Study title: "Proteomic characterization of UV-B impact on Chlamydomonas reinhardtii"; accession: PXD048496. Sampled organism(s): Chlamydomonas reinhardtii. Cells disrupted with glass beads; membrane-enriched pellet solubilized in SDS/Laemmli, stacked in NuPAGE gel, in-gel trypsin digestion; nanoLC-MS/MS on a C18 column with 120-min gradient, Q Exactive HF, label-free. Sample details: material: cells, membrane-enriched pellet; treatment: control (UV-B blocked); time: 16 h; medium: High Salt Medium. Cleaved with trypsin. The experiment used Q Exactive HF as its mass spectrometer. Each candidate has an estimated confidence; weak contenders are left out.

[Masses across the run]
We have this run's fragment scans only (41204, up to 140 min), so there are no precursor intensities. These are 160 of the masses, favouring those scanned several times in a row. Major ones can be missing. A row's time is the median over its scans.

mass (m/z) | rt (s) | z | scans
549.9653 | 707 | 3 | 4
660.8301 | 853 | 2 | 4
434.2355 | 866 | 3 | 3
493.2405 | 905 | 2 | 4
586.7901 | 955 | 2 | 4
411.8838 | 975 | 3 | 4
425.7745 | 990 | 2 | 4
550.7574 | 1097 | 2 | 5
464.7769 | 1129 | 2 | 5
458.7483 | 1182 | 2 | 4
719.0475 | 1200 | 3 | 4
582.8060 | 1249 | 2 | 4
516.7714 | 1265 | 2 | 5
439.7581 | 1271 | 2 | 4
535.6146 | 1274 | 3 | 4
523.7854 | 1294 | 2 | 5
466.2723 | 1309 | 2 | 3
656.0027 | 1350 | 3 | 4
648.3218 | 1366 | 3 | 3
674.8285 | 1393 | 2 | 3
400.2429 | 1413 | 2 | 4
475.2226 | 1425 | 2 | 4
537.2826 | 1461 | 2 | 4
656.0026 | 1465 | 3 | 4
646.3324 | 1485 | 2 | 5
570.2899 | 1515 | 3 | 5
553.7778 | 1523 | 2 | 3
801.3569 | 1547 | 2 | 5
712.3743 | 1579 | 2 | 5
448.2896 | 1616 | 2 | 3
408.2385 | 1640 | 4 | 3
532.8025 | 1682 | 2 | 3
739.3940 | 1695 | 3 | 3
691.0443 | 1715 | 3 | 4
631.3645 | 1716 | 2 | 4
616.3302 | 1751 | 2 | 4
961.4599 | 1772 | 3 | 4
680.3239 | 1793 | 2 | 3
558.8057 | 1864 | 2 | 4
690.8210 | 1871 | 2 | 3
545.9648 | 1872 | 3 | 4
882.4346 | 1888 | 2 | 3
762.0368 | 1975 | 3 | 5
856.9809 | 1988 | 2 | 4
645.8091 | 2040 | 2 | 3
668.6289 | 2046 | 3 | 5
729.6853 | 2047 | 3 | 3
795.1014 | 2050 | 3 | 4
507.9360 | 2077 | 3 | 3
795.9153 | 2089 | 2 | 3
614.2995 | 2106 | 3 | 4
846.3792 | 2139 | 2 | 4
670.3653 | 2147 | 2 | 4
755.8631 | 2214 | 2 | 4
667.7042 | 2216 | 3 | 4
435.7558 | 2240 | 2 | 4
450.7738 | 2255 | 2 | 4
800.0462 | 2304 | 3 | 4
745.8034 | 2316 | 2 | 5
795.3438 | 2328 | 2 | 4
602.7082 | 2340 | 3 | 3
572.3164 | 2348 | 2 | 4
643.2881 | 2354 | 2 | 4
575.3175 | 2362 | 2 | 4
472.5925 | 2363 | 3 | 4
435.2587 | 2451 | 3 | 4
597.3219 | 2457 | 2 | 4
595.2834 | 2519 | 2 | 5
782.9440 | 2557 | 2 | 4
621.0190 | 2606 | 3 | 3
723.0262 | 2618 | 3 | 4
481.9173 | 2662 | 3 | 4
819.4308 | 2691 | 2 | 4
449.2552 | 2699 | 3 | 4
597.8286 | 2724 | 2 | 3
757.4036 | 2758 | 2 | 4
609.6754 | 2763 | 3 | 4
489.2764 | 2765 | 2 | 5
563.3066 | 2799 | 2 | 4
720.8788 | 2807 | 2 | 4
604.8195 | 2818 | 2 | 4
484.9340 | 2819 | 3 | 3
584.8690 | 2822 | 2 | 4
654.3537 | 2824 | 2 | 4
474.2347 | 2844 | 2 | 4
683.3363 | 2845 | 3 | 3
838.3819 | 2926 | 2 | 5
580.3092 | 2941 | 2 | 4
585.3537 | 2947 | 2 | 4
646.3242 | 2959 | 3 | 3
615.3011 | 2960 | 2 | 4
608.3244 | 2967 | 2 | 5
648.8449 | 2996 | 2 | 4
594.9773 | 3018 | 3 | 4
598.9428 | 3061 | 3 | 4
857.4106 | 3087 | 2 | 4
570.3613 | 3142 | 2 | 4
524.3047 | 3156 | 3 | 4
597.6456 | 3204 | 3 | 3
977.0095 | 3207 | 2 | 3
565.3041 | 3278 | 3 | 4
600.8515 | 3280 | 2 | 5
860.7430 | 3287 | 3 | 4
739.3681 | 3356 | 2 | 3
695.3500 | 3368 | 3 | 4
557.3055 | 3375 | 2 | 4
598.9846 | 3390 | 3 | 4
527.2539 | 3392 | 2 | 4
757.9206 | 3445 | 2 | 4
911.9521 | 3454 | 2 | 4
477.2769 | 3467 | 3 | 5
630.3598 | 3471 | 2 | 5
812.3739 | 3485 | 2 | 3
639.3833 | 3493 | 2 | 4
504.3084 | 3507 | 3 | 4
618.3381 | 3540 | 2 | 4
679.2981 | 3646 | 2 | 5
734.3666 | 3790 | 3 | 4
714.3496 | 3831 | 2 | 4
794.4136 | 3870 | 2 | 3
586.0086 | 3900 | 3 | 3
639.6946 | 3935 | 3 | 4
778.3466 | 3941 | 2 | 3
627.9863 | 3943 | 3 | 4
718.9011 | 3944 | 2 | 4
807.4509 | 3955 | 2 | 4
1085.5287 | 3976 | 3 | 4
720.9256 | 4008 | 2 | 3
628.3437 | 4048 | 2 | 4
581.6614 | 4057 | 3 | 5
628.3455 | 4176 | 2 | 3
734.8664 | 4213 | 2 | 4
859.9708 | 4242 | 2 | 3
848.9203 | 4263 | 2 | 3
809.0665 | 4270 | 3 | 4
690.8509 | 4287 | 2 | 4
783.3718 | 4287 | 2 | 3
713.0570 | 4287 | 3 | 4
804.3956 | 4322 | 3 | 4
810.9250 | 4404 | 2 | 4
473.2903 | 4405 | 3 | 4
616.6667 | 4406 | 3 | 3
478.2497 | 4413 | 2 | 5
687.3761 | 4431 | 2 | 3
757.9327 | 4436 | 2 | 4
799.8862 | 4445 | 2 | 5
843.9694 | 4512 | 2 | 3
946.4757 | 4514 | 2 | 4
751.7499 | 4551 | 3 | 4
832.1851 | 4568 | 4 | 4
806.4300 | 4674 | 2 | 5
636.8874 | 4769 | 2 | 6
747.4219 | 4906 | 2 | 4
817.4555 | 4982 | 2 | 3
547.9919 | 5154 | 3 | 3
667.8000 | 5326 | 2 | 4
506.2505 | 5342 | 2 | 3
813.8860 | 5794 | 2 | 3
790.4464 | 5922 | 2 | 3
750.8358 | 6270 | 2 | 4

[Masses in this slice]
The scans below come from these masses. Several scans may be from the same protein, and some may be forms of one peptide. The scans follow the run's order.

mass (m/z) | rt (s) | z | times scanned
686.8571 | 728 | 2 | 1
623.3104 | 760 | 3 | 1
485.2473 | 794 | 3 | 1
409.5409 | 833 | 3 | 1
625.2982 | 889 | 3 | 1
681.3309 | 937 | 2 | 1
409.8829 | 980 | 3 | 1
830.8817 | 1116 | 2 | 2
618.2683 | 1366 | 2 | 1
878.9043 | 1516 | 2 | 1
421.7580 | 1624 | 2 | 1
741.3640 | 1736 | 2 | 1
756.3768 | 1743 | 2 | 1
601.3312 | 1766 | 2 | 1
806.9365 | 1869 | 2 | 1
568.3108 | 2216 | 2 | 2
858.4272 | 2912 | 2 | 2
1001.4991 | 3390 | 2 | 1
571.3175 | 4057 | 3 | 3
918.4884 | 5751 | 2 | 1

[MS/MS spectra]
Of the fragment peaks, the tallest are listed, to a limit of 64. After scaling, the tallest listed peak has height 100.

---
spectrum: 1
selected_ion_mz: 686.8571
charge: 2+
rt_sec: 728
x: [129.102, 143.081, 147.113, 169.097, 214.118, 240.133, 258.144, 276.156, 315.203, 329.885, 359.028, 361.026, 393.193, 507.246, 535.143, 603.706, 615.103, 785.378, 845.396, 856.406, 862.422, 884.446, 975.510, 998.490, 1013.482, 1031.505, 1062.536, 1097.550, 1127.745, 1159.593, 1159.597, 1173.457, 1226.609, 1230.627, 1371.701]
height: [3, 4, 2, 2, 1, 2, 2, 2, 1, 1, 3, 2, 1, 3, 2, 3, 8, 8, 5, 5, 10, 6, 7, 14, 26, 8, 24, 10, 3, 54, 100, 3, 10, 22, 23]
Fragment ions: y(1) at 147.11 | y(2) at 276.16 | y(7) at 862.42 | y(8) at 975.51 | y(9) at 1062.54 | y(10) at 1159.60 | y(11) at 1230.63 | b(2) at 143.08 | b(3) at 214.12 | b(10) at 998.49 | b(11) at 1097.55 | b(12) at 1226.61 | y(1)-H2O at 129.10 | y(2)-H2O at 258.14 | y(7)-NH3 at 845.40 | int AP at 169.10 | int AAP at 240.13
Likeliest peptide: AAAPSISRDEVEK [0.99]
From: transketolase (CHLRE_02g080200v5, A8IAN1)

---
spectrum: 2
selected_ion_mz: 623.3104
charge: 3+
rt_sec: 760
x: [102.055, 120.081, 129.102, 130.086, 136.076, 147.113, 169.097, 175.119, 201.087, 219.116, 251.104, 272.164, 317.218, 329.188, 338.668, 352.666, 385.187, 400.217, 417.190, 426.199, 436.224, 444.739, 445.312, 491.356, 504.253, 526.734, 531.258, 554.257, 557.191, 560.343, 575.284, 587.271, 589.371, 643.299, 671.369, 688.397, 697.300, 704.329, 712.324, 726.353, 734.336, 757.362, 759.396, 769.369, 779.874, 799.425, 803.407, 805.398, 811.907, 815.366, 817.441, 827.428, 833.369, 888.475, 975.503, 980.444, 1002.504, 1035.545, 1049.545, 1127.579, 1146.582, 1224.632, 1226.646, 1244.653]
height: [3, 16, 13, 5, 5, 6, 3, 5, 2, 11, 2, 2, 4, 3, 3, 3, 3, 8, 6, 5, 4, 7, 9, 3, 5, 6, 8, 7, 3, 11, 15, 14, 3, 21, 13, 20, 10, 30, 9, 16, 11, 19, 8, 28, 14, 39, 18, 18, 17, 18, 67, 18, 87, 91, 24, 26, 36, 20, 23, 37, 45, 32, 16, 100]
Fragment ions: y(1) at 147.11 | y(3) at 317.22 | y(4) at 445.31 | y(5) at 560.34 | y(6) at 688.40 | y(7) at 817.44 | y(8) at 888.48 | y(8)²⁺ at 444.74 | y(9) at 1035.55 | b(4) at 504.25 | b(5) at 575.28 | b(6) at 704.33 | b(6)²⁺ at 352.67 | b(7) at 833.37 | b(7)²⁺ at 417.19 | b(8) at 980.44 | y(1)-H2O at 129.10 | y(1)-NH3 at 130.09 | y(5)-NH3²⁺ at 272.16 | y(6)-NH3 at 671.37 | y(7)-H2O at 799.43 | y(7)-H2O²⁺ at 400.22 | y(8)-NH3²⁺ at 436.22 | y(10)-H2O at 1146.58 | b(7)-CH4SO at 769.37 | b(7)-H2O at 815.37 | a(2) at 219.12 | int EA at 201.09 | immonium E at 102.06 | immonium F at 120.08
Likeliest peptide: M[+15.9949]VKEAEEFAEQDKAVK [0.99]
From: Uncharacterized protein (CHLRE_02g080700v5, A8I7T8)

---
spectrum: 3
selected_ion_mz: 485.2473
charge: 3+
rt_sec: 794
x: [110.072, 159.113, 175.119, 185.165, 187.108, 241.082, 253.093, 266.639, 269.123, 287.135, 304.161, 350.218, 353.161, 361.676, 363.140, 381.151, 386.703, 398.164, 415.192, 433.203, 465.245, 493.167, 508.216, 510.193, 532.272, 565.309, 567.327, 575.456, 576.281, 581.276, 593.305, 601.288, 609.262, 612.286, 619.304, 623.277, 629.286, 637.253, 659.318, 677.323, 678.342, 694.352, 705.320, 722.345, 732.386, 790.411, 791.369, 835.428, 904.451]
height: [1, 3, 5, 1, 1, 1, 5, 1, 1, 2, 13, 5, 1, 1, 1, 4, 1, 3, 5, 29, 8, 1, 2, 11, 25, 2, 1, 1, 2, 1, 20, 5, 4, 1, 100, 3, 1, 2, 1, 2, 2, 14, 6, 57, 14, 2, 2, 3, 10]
Fragment ions: y(1) at 175.12 | y(2) at 304.16 | y(3) at 433.20 | y(4) at 532.27 | y(4)²⁺ at 266.64 | y(5) at 619.30 | y(6) at 732.39 | b(3) at 350.22 | b(4) at 465.25 | b(5) at 593.31 | b(6) at 722.35 | b(6)²⁺ at 361.68 | b(7) at 835.43 | y(2)-NH3 at 287.14 | y(3)-H2O at 415.19 | y(5)-H2O at 601.29 | y(10)-H2O²⁺ at 612.29 | b(5)-NH3 at 576.28 | b(6)-NH3 at 705.32 | b(6)-NH3²⁺ at 353.16 | b(8)-H2O at 904.45 | a(2) at 185.17 | a(5) at 565.31 | a(6) at 694.35 | int SV-CO at 159.11 | int SV at 187.11 | int HD at 253.09 | int HDQ at 381.15 | int HDQE at 510.19 | immonium H at 110.07
Likeliest peptide: LVHDQELSVEER [0.99]
From: 14-3-3-like protein (P52908)

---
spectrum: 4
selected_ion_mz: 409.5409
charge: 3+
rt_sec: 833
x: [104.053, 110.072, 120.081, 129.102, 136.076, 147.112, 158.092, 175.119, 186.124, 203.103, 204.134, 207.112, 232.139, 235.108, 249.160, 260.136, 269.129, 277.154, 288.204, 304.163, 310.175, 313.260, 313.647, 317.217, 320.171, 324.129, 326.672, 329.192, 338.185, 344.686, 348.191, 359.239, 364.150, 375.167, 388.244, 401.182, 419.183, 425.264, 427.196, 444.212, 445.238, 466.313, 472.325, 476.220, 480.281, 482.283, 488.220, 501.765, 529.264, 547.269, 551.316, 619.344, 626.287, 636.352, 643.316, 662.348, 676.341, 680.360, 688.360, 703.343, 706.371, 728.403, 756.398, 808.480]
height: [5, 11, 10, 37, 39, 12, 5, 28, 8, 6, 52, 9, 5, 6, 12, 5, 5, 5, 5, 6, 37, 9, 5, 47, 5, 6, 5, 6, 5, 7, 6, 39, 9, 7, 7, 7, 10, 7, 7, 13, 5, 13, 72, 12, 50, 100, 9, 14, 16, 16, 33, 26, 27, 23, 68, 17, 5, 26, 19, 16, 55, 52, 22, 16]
Fragment ions: y(1) at 147.11 | y(2) at 204.13 | y(3) at 317.22 | y(4) at 480.28 | y(5) at 551.32 | y(6) at 680.36 | b(3) at 375.17 | b(4) at 476.22 | y(1)-H2O at 129.10 | y(2)-H2O at 186.12 | y(6)-H2O at 662.35 | int AYL at 348.19 | int EAY at 364.15 | immonium M at 104.05 | immonium Y at 136.08
Likeliest peptide: MKDTAEAYLGK [0.99]
From: Uncharacterized protein (CHLRE_02g080700v5, A8I7T8)
Probable co-eluting peptide: KREDNIIALR, 3+, precursor 409.91. Ions: y(1) at 175.12 | y(2) at 288.20 | y(3) at 359.24 | y(4) at 472.33 | b(5) at 643.32 | b(6) at 756.40

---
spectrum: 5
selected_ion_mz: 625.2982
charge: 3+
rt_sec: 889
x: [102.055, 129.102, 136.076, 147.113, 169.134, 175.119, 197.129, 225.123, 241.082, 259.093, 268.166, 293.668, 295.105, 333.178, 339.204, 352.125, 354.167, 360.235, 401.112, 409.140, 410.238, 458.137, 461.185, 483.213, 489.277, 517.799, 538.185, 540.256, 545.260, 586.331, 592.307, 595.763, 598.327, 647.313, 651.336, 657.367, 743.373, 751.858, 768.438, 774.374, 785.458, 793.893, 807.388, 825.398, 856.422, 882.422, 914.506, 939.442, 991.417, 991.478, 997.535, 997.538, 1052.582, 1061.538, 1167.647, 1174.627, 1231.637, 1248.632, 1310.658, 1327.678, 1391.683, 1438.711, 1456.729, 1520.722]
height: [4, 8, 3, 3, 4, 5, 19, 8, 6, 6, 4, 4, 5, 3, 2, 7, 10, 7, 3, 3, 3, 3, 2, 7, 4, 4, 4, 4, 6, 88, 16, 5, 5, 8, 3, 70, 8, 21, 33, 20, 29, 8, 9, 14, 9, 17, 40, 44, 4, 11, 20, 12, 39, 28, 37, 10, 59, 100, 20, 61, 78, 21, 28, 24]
Fragment ions: y(1) at 175.12 | y(3) at 360.24 | y(4) at 489.28 | y(5) at 586.33 | y(5)²⁺ at 293.67 | y(6) at 657.37 | y(7) at 785.46 | y(8) at 914.51 | y(9) at 1061.54 | y(10) at 1174.63 | y(11) at 1231.64 | y(12) at 1391.68 | y(13) at 1520.72 | y(14)²⁺ at 825.40 | b(2) at 225.12 | b(3) at 354.17 | b(4) at 483.21 | y(7)-NH3 at 768.44 | y(9)-CH4SO at 997.54 | y(11)-CH4SO at 1167.65 | y(12)-CH4SO at 1327.68 | y(13)-CH4SO at 1456.73 | y(13)-H2O²⁺ at 751.86 | a(2) at 197.13 | int EE-H2O at 241.08 | int EE at 259.09 | immonium E at 102.06
Likeliest peptide: [-17.0265]-QLEEC[+57.0215]GLM[+15.9949]EKAPEKGR [0.99]
From: Small ribosomal subunit protein eS19 (CHLRE_02g106600v5, A8I403)

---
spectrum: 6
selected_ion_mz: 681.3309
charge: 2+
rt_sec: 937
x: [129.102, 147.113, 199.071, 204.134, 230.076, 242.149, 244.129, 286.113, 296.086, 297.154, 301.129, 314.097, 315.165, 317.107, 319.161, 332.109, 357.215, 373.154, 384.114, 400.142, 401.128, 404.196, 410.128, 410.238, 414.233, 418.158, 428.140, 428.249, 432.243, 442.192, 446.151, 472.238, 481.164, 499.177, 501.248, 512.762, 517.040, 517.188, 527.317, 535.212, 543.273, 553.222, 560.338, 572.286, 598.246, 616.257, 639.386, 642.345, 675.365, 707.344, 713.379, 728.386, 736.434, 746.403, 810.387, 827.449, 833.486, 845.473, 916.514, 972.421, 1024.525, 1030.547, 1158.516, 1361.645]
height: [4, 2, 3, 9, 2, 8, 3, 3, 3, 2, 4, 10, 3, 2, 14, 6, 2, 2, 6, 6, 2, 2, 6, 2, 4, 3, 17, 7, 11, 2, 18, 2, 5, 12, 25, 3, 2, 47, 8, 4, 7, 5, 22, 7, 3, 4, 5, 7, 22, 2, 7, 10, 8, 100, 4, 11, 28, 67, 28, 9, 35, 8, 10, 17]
Fragment ions: y(1) at 147.11 | y(2) at 204.13 | y(3) at 319.16 | y(4) at 432.24 | y(5) at 560.34 | y(6) at 675.37 | y(7) at 746.40 | y(8) at 845.47 | y(9) at 916.51 | y(10) at 1030.55 | b(3) at 332.11 | b(4) at 446.15 | b(5) at 517.19 | b(6) at 616.26 | b(11) at 1158.52 | y(1)-H2O at 129.10 | y(4)-H2O at 414.23 | y(7)-H2O at 728.39 | b(2)-H2O at 199.07 | b(3)-H2O at 314.10 | b(4)-H2O at 428.14 | b(5)-H2O at 499.18 | b(6)-H2O at 598.25 | a(4) at 418.16 | p at 1361.65 | int DN at 230.08 | int AVA at 242.15 | int DK at 244.13 | int ADK at 315.17 | int SDN at 317.11 | int DKI at 357.22 | int ADKI at 428.25 | int DKID at 472.24
Likeliest peptide: [+27.9949]-TSDNAVADKIDGK [0.90]
From: Flagellar associated protein (CHLRE_02g081050v5, A0A2K3E0J7)

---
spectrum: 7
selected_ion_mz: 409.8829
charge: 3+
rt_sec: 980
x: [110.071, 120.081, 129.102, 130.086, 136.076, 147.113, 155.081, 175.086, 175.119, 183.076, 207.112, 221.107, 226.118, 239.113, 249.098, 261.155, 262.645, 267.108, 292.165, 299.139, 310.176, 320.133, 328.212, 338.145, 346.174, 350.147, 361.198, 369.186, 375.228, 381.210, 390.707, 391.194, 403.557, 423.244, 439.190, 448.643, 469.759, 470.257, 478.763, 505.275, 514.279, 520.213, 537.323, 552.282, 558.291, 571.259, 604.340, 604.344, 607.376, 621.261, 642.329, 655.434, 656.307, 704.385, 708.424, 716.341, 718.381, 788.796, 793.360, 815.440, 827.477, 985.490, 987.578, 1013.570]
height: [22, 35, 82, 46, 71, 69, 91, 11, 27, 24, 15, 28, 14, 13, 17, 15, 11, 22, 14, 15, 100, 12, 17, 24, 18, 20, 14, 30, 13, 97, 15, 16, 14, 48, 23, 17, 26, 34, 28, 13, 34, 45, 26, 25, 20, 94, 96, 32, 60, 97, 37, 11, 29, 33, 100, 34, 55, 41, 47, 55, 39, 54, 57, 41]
Fragment ions: y(1) at 147.11 | y(2) at 310.18 | y(3) at 381.21 | y(5) at 607.38 | y(6) at 708.42 | y(7)²⁺ at 423.24 | y(8)²⁺ at 478.76 | y(9)²⁺ at 514.28 | b(5) at 520.21 | b(6) at 621.26 | y(1)-H2O at 129.10 | y(1)-NH3 at 130.09 | y(2)-H2O at 292.17 | y(7)-H2O at 827.48 | y(8)-H2O²⁺ at 469.76 | y(8)-NH3²⁺ at 470.26 | y(9)-H2O²⁺ at 505.28 | b(2)-H2O at 183.08 | b(7)-H2O at 716.34 | int HT at 239.11 | int E[-18.0106]H at 249.10 | int AE[-18.0106]H at 320.13 | int E[-18.0106]HT at 350.15 | immonium H at 110.07 | immonium Y at 136.08
Likeliest peptide: EAAE[-18.0106]HTLLAYK [0.85] or something else [0.15]
From: 14-3-3-like protein (P52908)

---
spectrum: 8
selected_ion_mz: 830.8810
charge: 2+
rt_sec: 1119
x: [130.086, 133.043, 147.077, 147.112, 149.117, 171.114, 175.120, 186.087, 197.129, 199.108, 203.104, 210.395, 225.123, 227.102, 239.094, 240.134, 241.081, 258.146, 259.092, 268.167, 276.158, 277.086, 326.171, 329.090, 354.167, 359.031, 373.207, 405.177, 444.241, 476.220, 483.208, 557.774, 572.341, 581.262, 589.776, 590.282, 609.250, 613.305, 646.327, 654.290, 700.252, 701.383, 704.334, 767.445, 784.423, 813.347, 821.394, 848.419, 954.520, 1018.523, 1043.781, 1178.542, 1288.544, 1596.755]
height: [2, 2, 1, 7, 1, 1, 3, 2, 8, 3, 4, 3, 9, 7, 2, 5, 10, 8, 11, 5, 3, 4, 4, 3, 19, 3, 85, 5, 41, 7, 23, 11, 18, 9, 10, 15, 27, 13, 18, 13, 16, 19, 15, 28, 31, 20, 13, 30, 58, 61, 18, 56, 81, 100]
Against scan 5, this peptide measures about 213.13 Da lighter. Shared peaks include that scan's b(2), b(3) and b(4). Shifted by that mass: scan 5's y(3) to 147.11 (y(1) here), y(4) to 276.16 (y(2) here), y(5) to 373.21 (y(3) here), y(6) to 444.24 (y(4) here), y(7) to 572.34 (y(5) here).
Fragment ions: y(1) at 147.11 | y(2) at 276.16 | y(3) at 373.21 | y(4) at 444.24 | y(5) at 572.34 | y(6) at 701.38 | y(7) at 848.42 | y(9) at 1018.52 | y(10) at 1178.54 | y(10)²⁺ at 589.78 | y(11)²⁺ at 654.29 | b(2) at 225.12 | b(3) at 354.17 | b(4) at 483.21 | b(6) at 700.25 | b(7) at 813.35 | b(10)²⁺ at 609.25 | b(11) at 1288.54 | y(1)-NH3 at 130.09 | y(2)-H2O at 258.15 | y(7)-CH4SO at 784.42 | y(9)-CH4SO at 954.52 | y(10)-NH3²⁺ at 581.26 | a(2) at 197.13 | a(3) at 326.17 | int GL at 171.11 | int PE-CO at 199.11 | int PE at 227.10 | int EE-H2O at 241.08 | int EE at 259.09 | int M[+15.9949]E at 277.09 | int M[+15.9949]EK at 405.18 | int M[+15.9949]EKA at 476.22 | immonium C(cam) at 133.04
Likeliest peptide: [-17.0265]-QLEEC[+57.0215]GLM[+15.9949]EKAPEK [0.99]
From: Small ribosomal subunit protein eS19 (CHLRE_02g106600v5, A8I403)

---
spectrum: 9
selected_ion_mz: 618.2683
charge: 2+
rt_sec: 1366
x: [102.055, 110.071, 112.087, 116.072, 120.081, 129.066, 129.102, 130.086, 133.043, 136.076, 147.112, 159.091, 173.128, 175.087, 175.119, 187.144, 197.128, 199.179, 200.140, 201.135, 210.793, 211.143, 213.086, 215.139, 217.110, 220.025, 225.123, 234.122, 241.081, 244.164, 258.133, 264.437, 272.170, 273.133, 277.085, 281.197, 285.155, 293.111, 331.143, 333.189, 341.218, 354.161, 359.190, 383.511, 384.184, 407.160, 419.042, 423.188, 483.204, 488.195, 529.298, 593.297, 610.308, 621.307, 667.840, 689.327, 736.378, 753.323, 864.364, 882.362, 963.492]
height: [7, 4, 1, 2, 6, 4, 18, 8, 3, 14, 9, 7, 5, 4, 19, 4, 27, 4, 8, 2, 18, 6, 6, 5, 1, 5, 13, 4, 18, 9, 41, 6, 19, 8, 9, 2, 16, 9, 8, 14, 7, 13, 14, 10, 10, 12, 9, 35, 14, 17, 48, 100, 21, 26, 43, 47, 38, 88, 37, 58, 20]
Against scan 8, this peptide measures about 425.23 Da lighter. Recurring here: that scan's b(2), b(3), b(4) and y(1). Shifted by that mass: that scan's y(7) to 423.19 (y(3) here), y(9) to 593.30 (y(5) here), y(10) to 753.32 (y(6) here).
Fragment ions: y(1) at 147.11 | y(3) at 423.19 | y(5) at 593.30 | y(6) at 753.32 | y(7) at 882.36 | b(2) at 225.12 | b(3) at 354.16 | b(4) at 483.20 | y(1)-H2O at 129.10 | y(1)-NH3 at 130.09 | y(3)-CH4SO at 359.19 | y(5)-CH4SO at 529.30 | y(6)-CH4SO at 689.33 | y(7)-H2O at 864.36 | a(2) at 197.13 | int C[+57.0215]GL at 331.14 | immonium E at 102.06 | immonium C(cam) at 133.04
Likeliest peptide: [-17.0265]-QLEEC[+57.0215]GLM[+15.9949]EK [0.99]
From: Small ribosomal subunit protein eS19 (CHLRE_02g106600v5, A8I403)

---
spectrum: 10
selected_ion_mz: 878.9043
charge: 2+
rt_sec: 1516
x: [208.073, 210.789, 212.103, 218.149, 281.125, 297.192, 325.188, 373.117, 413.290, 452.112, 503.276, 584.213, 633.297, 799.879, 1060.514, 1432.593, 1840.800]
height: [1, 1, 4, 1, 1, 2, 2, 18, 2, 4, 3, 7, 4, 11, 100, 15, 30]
Fragment ions: y(2) at 218.15 | y(5) at 503.28 | y(10) at 1060.51 | b(3) at 373.12 | b(5) at 584.21 | b(2)-H2O at 208.07 | b(6)-CH4SO at 633.30 | int PN at 212.10 | int PNI at 325.19
Likeliest peptide: [-17.0265]-QNM[+15.9949]PNIPNC[+57.0215]SVEGVAK [0.90]
From: transketolase (CHLRE_02g080200v5, A8IAN1)

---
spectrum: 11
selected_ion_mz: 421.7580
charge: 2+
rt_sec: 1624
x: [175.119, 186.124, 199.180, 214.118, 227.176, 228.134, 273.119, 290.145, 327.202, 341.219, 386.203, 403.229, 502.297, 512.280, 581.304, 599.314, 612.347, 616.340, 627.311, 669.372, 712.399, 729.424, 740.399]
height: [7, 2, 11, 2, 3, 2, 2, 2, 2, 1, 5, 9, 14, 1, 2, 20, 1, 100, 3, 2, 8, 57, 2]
Fragment ions: y(1) at 175.12 | y(2) at 290.15 | y(3) at 403.23 | y(4) at 502.30 | y(5) at 616.34 | y(6) at 729.42 | b(2) at 227.18 | b(3) at 341.22 | y(2)-NH3 at 273.12 | y(3)-NH3 at 386.20 | y(5)-NH3 at 599.31 | y(6)-NH3 at 712.40 | a(2) at 199.18 | int NV-CO at 186.12 | int NV at 214.12 | int LN at 228.13 | int LNV at 327.20
Likeliest peptide: ILNVLDR [0.99]
From: Flagellar associated protein (CHLRE_02g081050v5, A0A2K3E0J7)

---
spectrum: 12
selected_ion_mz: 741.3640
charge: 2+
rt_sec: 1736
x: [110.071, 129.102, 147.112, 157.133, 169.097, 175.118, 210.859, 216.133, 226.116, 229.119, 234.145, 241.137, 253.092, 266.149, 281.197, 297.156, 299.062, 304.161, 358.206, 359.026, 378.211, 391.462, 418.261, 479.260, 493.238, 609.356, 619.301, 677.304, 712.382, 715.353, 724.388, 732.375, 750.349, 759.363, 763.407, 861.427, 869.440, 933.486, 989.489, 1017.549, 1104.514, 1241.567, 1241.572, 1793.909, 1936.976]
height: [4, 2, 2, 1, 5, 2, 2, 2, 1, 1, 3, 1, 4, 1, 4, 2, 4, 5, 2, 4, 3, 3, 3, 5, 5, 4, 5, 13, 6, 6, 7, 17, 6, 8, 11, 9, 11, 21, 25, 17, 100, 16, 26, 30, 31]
Compared with scan 3, the neutral mass is about 27.99 Da heavier. Recurring here: scan 3's y(1), y(2), y(5) and y(6). Moved by the same mass: scan 3's b(3) to 378.21, b(4) to 493.24, b(6) to 750.35.
Fragment ions: y(1) at 175.12 | y(2) at 304.16 | y(5) at 619.30 | y(6) at 732.38 | y(7) at 861.43 | y(8) at 989.49 | y(9) at 1104.51 | y(10) at 1241.57 | b(3) at 378.21 | b(4) at 493.24 | b(6) at 750.35 | y(6)-NH3 at 715.35 | int VE at 229.12 | int HD at 253.09 | immonium H at 110.07
Likeliest peptide: [+27.9949]-LVHDQELSVEER [0.85] or something else [0.15]
From: 14-3-3-like protein (P52908)

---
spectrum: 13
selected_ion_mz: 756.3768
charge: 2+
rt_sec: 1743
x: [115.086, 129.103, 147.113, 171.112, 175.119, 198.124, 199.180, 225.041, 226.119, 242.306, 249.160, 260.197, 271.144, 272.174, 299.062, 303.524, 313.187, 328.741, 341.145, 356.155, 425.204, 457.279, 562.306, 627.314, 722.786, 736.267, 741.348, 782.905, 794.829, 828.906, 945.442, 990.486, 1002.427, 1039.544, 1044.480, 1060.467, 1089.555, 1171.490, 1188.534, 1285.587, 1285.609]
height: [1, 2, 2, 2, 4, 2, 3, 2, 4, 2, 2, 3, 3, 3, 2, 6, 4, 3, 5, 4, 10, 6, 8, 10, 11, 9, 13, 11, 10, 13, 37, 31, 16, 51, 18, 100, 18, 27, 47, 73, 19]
Fragment ions: y(1) at 175.12 | y(5) at 627.31 | y(6) at 741.35 | y(8) at 945.44 | y(9) at 1060.47 | y(10) at 1188.53 | y(11) at 1285.59 | y(10)-NH3 at 1171.49 | a(2) at 199.18 | int PQ-CO at 198.12 | int PQ at 226.12 | int PQD at 341.15
Likeliest peptide: ILPQDGFNYSTTR [0.99]
From: Glucose-6-phosphate isomerase (CHLRE_03g175400v5, A8IE23)

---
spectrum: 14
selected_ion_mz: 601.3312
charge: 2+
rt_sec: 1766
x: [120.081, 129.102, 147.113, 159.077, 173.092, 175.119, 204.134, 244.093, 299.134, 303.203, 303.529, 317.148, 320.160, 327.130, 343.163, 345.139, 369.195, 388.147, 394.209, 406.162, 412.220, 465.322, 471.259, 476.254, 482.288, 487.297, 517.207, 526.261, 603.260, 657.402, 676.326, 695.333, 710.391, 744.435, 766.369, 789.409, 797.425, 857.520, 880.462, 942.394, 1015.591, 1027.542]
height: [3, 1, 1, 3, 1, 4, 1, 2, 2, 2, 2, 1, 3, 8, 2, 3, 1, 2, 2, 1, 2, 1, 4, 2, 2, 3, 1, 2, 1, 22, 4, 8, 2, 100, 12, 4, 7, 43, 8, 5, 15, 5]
Fragment ions: y(1) at 175.12 | y(4) at 487.30 | y(6) at 657.40 | y(7) at 744.44 | y(8) at 857.52 | y(10) at 1015.59 | b(3) at 244.09 | b(4) at 345.14 | b(11) at 1027.54 | b(4)-H2O at 327.13 | a(2) at 159.08 | a(4) at 317.15
Likeliest peptide: DAGTISGLNVVR [0.99]
From: Uncharacterized protein (CHLRE_02g080700v5, A8I7T8)
Probable co-eluting peptide: TAFIAGYGDVGK, 2+, precursor 599.81. Ions: y(1) at 147.11 | b(2) at 173.09 | y(2) at 204.13 | y(3) at 303.20 | b(3) at 320.16 | y(7) at 695.33 | y(8) at 766.37

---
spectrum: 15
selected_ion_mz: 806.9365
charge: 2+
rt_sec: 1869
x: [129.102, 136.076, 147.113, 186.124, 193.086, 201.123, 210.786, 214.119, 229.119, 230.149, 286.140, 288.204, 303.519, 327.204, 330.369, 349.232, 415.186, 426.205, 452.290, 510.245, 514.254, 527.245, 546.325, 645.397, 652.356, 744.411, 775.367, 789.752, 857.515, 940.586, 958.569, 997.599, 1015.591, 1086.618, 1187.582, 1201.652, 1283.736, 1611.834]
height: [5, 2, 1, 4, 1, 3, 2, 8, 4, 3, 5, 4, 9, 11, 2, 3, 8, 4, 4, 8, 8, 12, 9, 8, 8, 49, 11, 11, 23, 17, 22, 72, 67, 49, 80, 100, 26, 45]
Fragment ions: y(8) at 857.52 | y(9) at 958.57 | y(10) at 1015.59 | y(11) at 1086.62 | y(12) at 1201.65 | b(5) at 527.25 | int LNV at 327.20
Likeliest peptide: [-17.0265]-QATKDAGTISGLNVVR [0.90]
From: Uncharacterized protein (CHLRE_02g080700v5, A8I7T8)

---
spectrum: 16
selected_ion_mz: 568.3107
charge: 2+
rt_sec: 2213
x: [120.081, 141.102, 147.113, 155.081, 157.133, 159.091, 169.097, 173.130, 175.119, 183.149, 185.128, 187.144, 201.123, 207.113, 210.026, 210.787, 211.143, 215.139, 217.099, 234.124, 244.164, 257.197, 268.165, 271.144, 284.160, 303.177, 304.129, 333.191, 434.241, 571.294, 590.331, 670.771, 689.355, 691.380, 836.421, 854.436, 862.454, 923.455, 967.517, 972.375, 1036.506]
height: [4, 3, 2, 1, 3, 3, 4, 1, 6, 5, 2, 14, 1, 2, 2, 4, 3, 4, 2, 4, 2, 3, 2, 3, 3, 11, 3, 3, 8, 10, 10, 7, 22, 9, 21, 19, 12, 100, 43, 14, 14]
Fragment ions: y(1) at 147.11 | y(2) at 333.19 | y(3) at 434.24 | y(5) at 590.33 | y(6) at 691.38 | y(7) at 854.44 | y(8) at 967.52 | b(2) at 169.10 | y(7)-H2O at 836.42 | a(2) at 141.10 | immonium W at 159.09
Likeliest peptide: APLYTGVTWK [0.99]
From: ATP-dependent Clp protease proteolytic subunit (CHLRE_14g619100v5, A0A2K3CXW8)

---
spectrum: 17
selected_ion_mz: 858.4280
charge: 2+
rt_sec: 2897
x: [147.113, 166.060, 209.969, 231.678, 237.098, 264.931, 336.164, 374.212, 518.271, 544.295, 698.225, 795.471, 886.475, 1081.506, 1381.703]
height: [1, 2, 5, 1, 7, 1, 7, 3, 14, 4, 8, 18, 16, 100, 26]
Fragment ions: y(3) at 374.21 | y(9) at 1081.51 | b(1) at 166.06 | b(2) at 237.10 | b(3) at 336.16 | b(5)-H2O at 518.27
Likeliest peptide: [+27.9949]-HAVVTVPAYFNDAQR [0.40] or something else [0.60]
From: Uncharacterized protein (CHLRE_02g080700v5, A8I7T8), if the peptide is right

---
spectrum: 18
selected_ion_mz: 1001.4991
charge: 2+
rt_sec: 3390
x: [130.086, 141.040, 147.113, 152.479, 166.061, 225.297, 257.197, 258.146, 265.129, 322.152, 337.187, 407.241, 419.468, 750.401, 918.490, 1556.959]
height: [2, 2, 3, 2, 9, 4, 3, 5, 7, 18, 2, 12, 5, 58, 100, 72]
Fragment ions: y(1) at 147.11 | y(6) at 750.40 | y(8) at 918.49 | b(1) at 166.06 | b(2) at 265.13 | b(3) at 322.15 | y(1)-NH3 at 130.09 | y(2)-H2O at 258.15 | int APAP at 337.19
Likeliest peptide: [+27.9949]-HVGIDTFGASAPAPTLYEK [0.40] or something else [0.60]
From: transketolase (CHLRE_02g080200v5, A8IAN1), if the peptide is right

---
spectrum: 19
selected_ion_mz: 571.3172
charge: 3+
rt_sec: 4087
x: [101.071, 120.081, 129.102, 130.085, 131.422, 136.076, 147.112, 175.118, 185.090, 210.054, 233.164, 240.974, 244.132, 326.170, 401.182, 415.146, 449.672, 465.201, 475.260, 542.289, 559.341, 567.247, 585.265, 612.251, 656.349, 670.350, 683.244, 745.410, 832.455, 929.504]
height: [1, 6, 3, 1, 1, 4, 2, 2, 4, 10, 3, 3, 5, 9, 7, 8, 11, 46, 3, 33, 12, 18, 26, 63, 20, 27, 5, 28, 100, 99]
Fragment ions: y(1) at 147.11 | y(5) at 559.34 | y(6) at 745.41 | y(7) at 832.46 | y(8) at 929.50 | b(5) at 542.29 | b(6) at 670.35 | y(1)-H2O at 129.10 | y(1)-NH3 at 130.09 | b(9)-H2O²⁺ at 475.26 | int PS at 185.09 | int WVD at 401.18 | int PSWVD at 585.27 | immonium Q at 101.07
Likeliest peptide: ANDKIQLPSWVDVVK [0.99]
From: Small ribosomal subunit protein eS19 (CHLRE_02g106600v5, A8I403)

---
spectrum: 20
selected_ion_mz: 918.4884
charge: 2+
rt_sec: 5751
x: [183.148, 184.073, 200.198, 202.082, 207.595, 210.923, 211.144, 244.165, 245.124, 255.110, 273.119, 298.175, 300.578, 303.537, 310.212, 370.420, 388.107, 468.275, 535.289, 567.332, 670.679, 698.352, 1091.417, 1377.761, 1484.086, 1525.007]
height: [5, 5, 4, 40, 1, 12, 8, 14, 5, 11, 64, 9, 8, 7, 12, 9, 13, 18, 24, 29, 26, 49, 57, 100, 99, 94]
Fragment ions: y(2) at 244.17 | y(4) at 535.29 | y(5) at 698.35 | y(11) at 1377.76 | b(2) at 202.08 | b(3) at 273.12 | b(2)-H2O at 184.07 | b(3)-H2O at 255.11 | a(3) at 245.12 | int PL-CO at 183.15 | int PL at 211.14 | int SPL at 298.18 | int PLV at 310.21 | int PLVAW at 567.33
Likeliest peptide: NSAVSPLVAWIYYQPK [0.90]
From: Flagellar associated protein (CHLRE_02g081050v5, A0A2K3E0J7)

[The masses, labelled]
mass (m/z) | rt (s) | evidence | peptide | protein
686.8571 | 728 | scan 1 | AAAPSISRDEVEK | transketolase (A8IAN1)
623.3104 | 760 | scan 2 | M[+15.9949]VKEAEEFAEQDKAVK | Uncharacterized protein (A8I7T8)
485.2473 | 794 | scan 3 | LVHDQELSVEER | 14-3-3-like protein (P52908)
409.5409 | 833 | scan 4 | MKDTAEAYLGK | Uncharacterized protein (A8I7T8)
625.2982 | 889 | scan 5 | [-17.0265]-QLEEC[+57.0215]GLM[+15.9949]EKAPEKGR | Small ribosomal subunit protein eS19 (A8I403)
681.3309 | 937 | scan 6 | [+27.9949]-TSDNAVADKIDGK | Flagellar associated protein (A0A2K3E0J7)
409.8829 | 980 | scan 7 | EAAE[-18.0106]HTLLAYK | 14-3-3-like protein (P52908)
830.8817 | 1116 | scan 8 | [-17.0265]-QLEEC[+57.0215]GLM[+15.9949]EKAPEK | Small ribosomal subunit protein eS19 (A8I403)
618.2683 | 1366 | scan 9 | [-17.0265]-QLEEC[+57.0215]GLM[+15.9949]EK | Small ribosomal subunit protein eS19 (A8I403)
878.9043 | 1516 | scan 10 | [-17.0265]-QNM[+15.9949]PNIPNC[+57.0215]SVEGVAK | transketolase (A8IAN1)
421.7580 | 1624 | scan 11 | ILNVLDR | Flagellar associated protein (A0A2K3E0J7)
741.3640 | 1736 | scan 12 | [+27.9949]-LVHDQELSVEER | 14-3-3-like protein (P52908)
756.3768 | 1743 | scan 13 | ILPQDGFNYSTTR | Glucose-6-phosphate isomerase (A8IE23)
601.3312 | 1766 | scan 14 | DAGTISGLNVVR | Uncharacterized protein (A8I7T8)
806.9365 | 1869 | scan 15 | [-17.0265]-QATKDAGTISGLNVVR | Uncharacterized protein (A8I7T8)
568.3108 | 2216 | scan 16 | APLYTGVTWK | ATP-dependent Clp protease proteolytic subunit (A0A2K3CXW8)
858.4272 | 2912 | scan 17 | [+27.9949]-HAVVTVPAYFNDAQR (only a guess) | Uncharacterized protein (A8I7T8), if the peptide is right
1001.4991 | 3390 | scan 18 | [+27.9949]-HVGIDTFGASAPAPTLYEK (only a guess) | transketolase (A8IAN1), if the peptide is right
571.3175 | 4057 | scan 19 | ANDKIQLPSWVDVVK | Small ribosomal subunit protein eS19 (A8I403)
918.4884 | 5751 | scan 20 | NSAVSPLVAWIYYQPK | Flagellar associated protein (A0A2K3E0J7)

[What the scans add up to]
- Scans 1 and 10: 2 peptides of transketolase (CHLRE_02g080200v5, A8IAN1). These scans cover residues 45-57 and 574-589 of its 718 residues. Scan 18 may belong here too.
- Scans 2, 4, 14 and 15: 4 peptides of Uncharacterized protein (CHLRE_02g080700v5, A8I7T8). These scans cover residues 153-163, 182-197 and 543-558 of its 656 residues. Scan 17 may belong here too.
- Scans 3, 7 and 12: 2 peptides of 14-3-3-like protein (P52908). These scans cover residues 34-45 and 146-156 of its 259 residues.
- Scans 5, 8, 9 and 19: 4 peptides of Small ribosomal subunit protein eS19 (CHLRE_02g106600v5, A8I403). These scans cover residues 27-41 and 110-125 of its 150 residues.
- Scans 6, 11 and 20: 3 peptides of Flagellar associated protein (CHLRE_02g081050v5, A0A2K3E0J7). These scans cover residues 135-141, 165-177 and 246-261 of its 529 residues.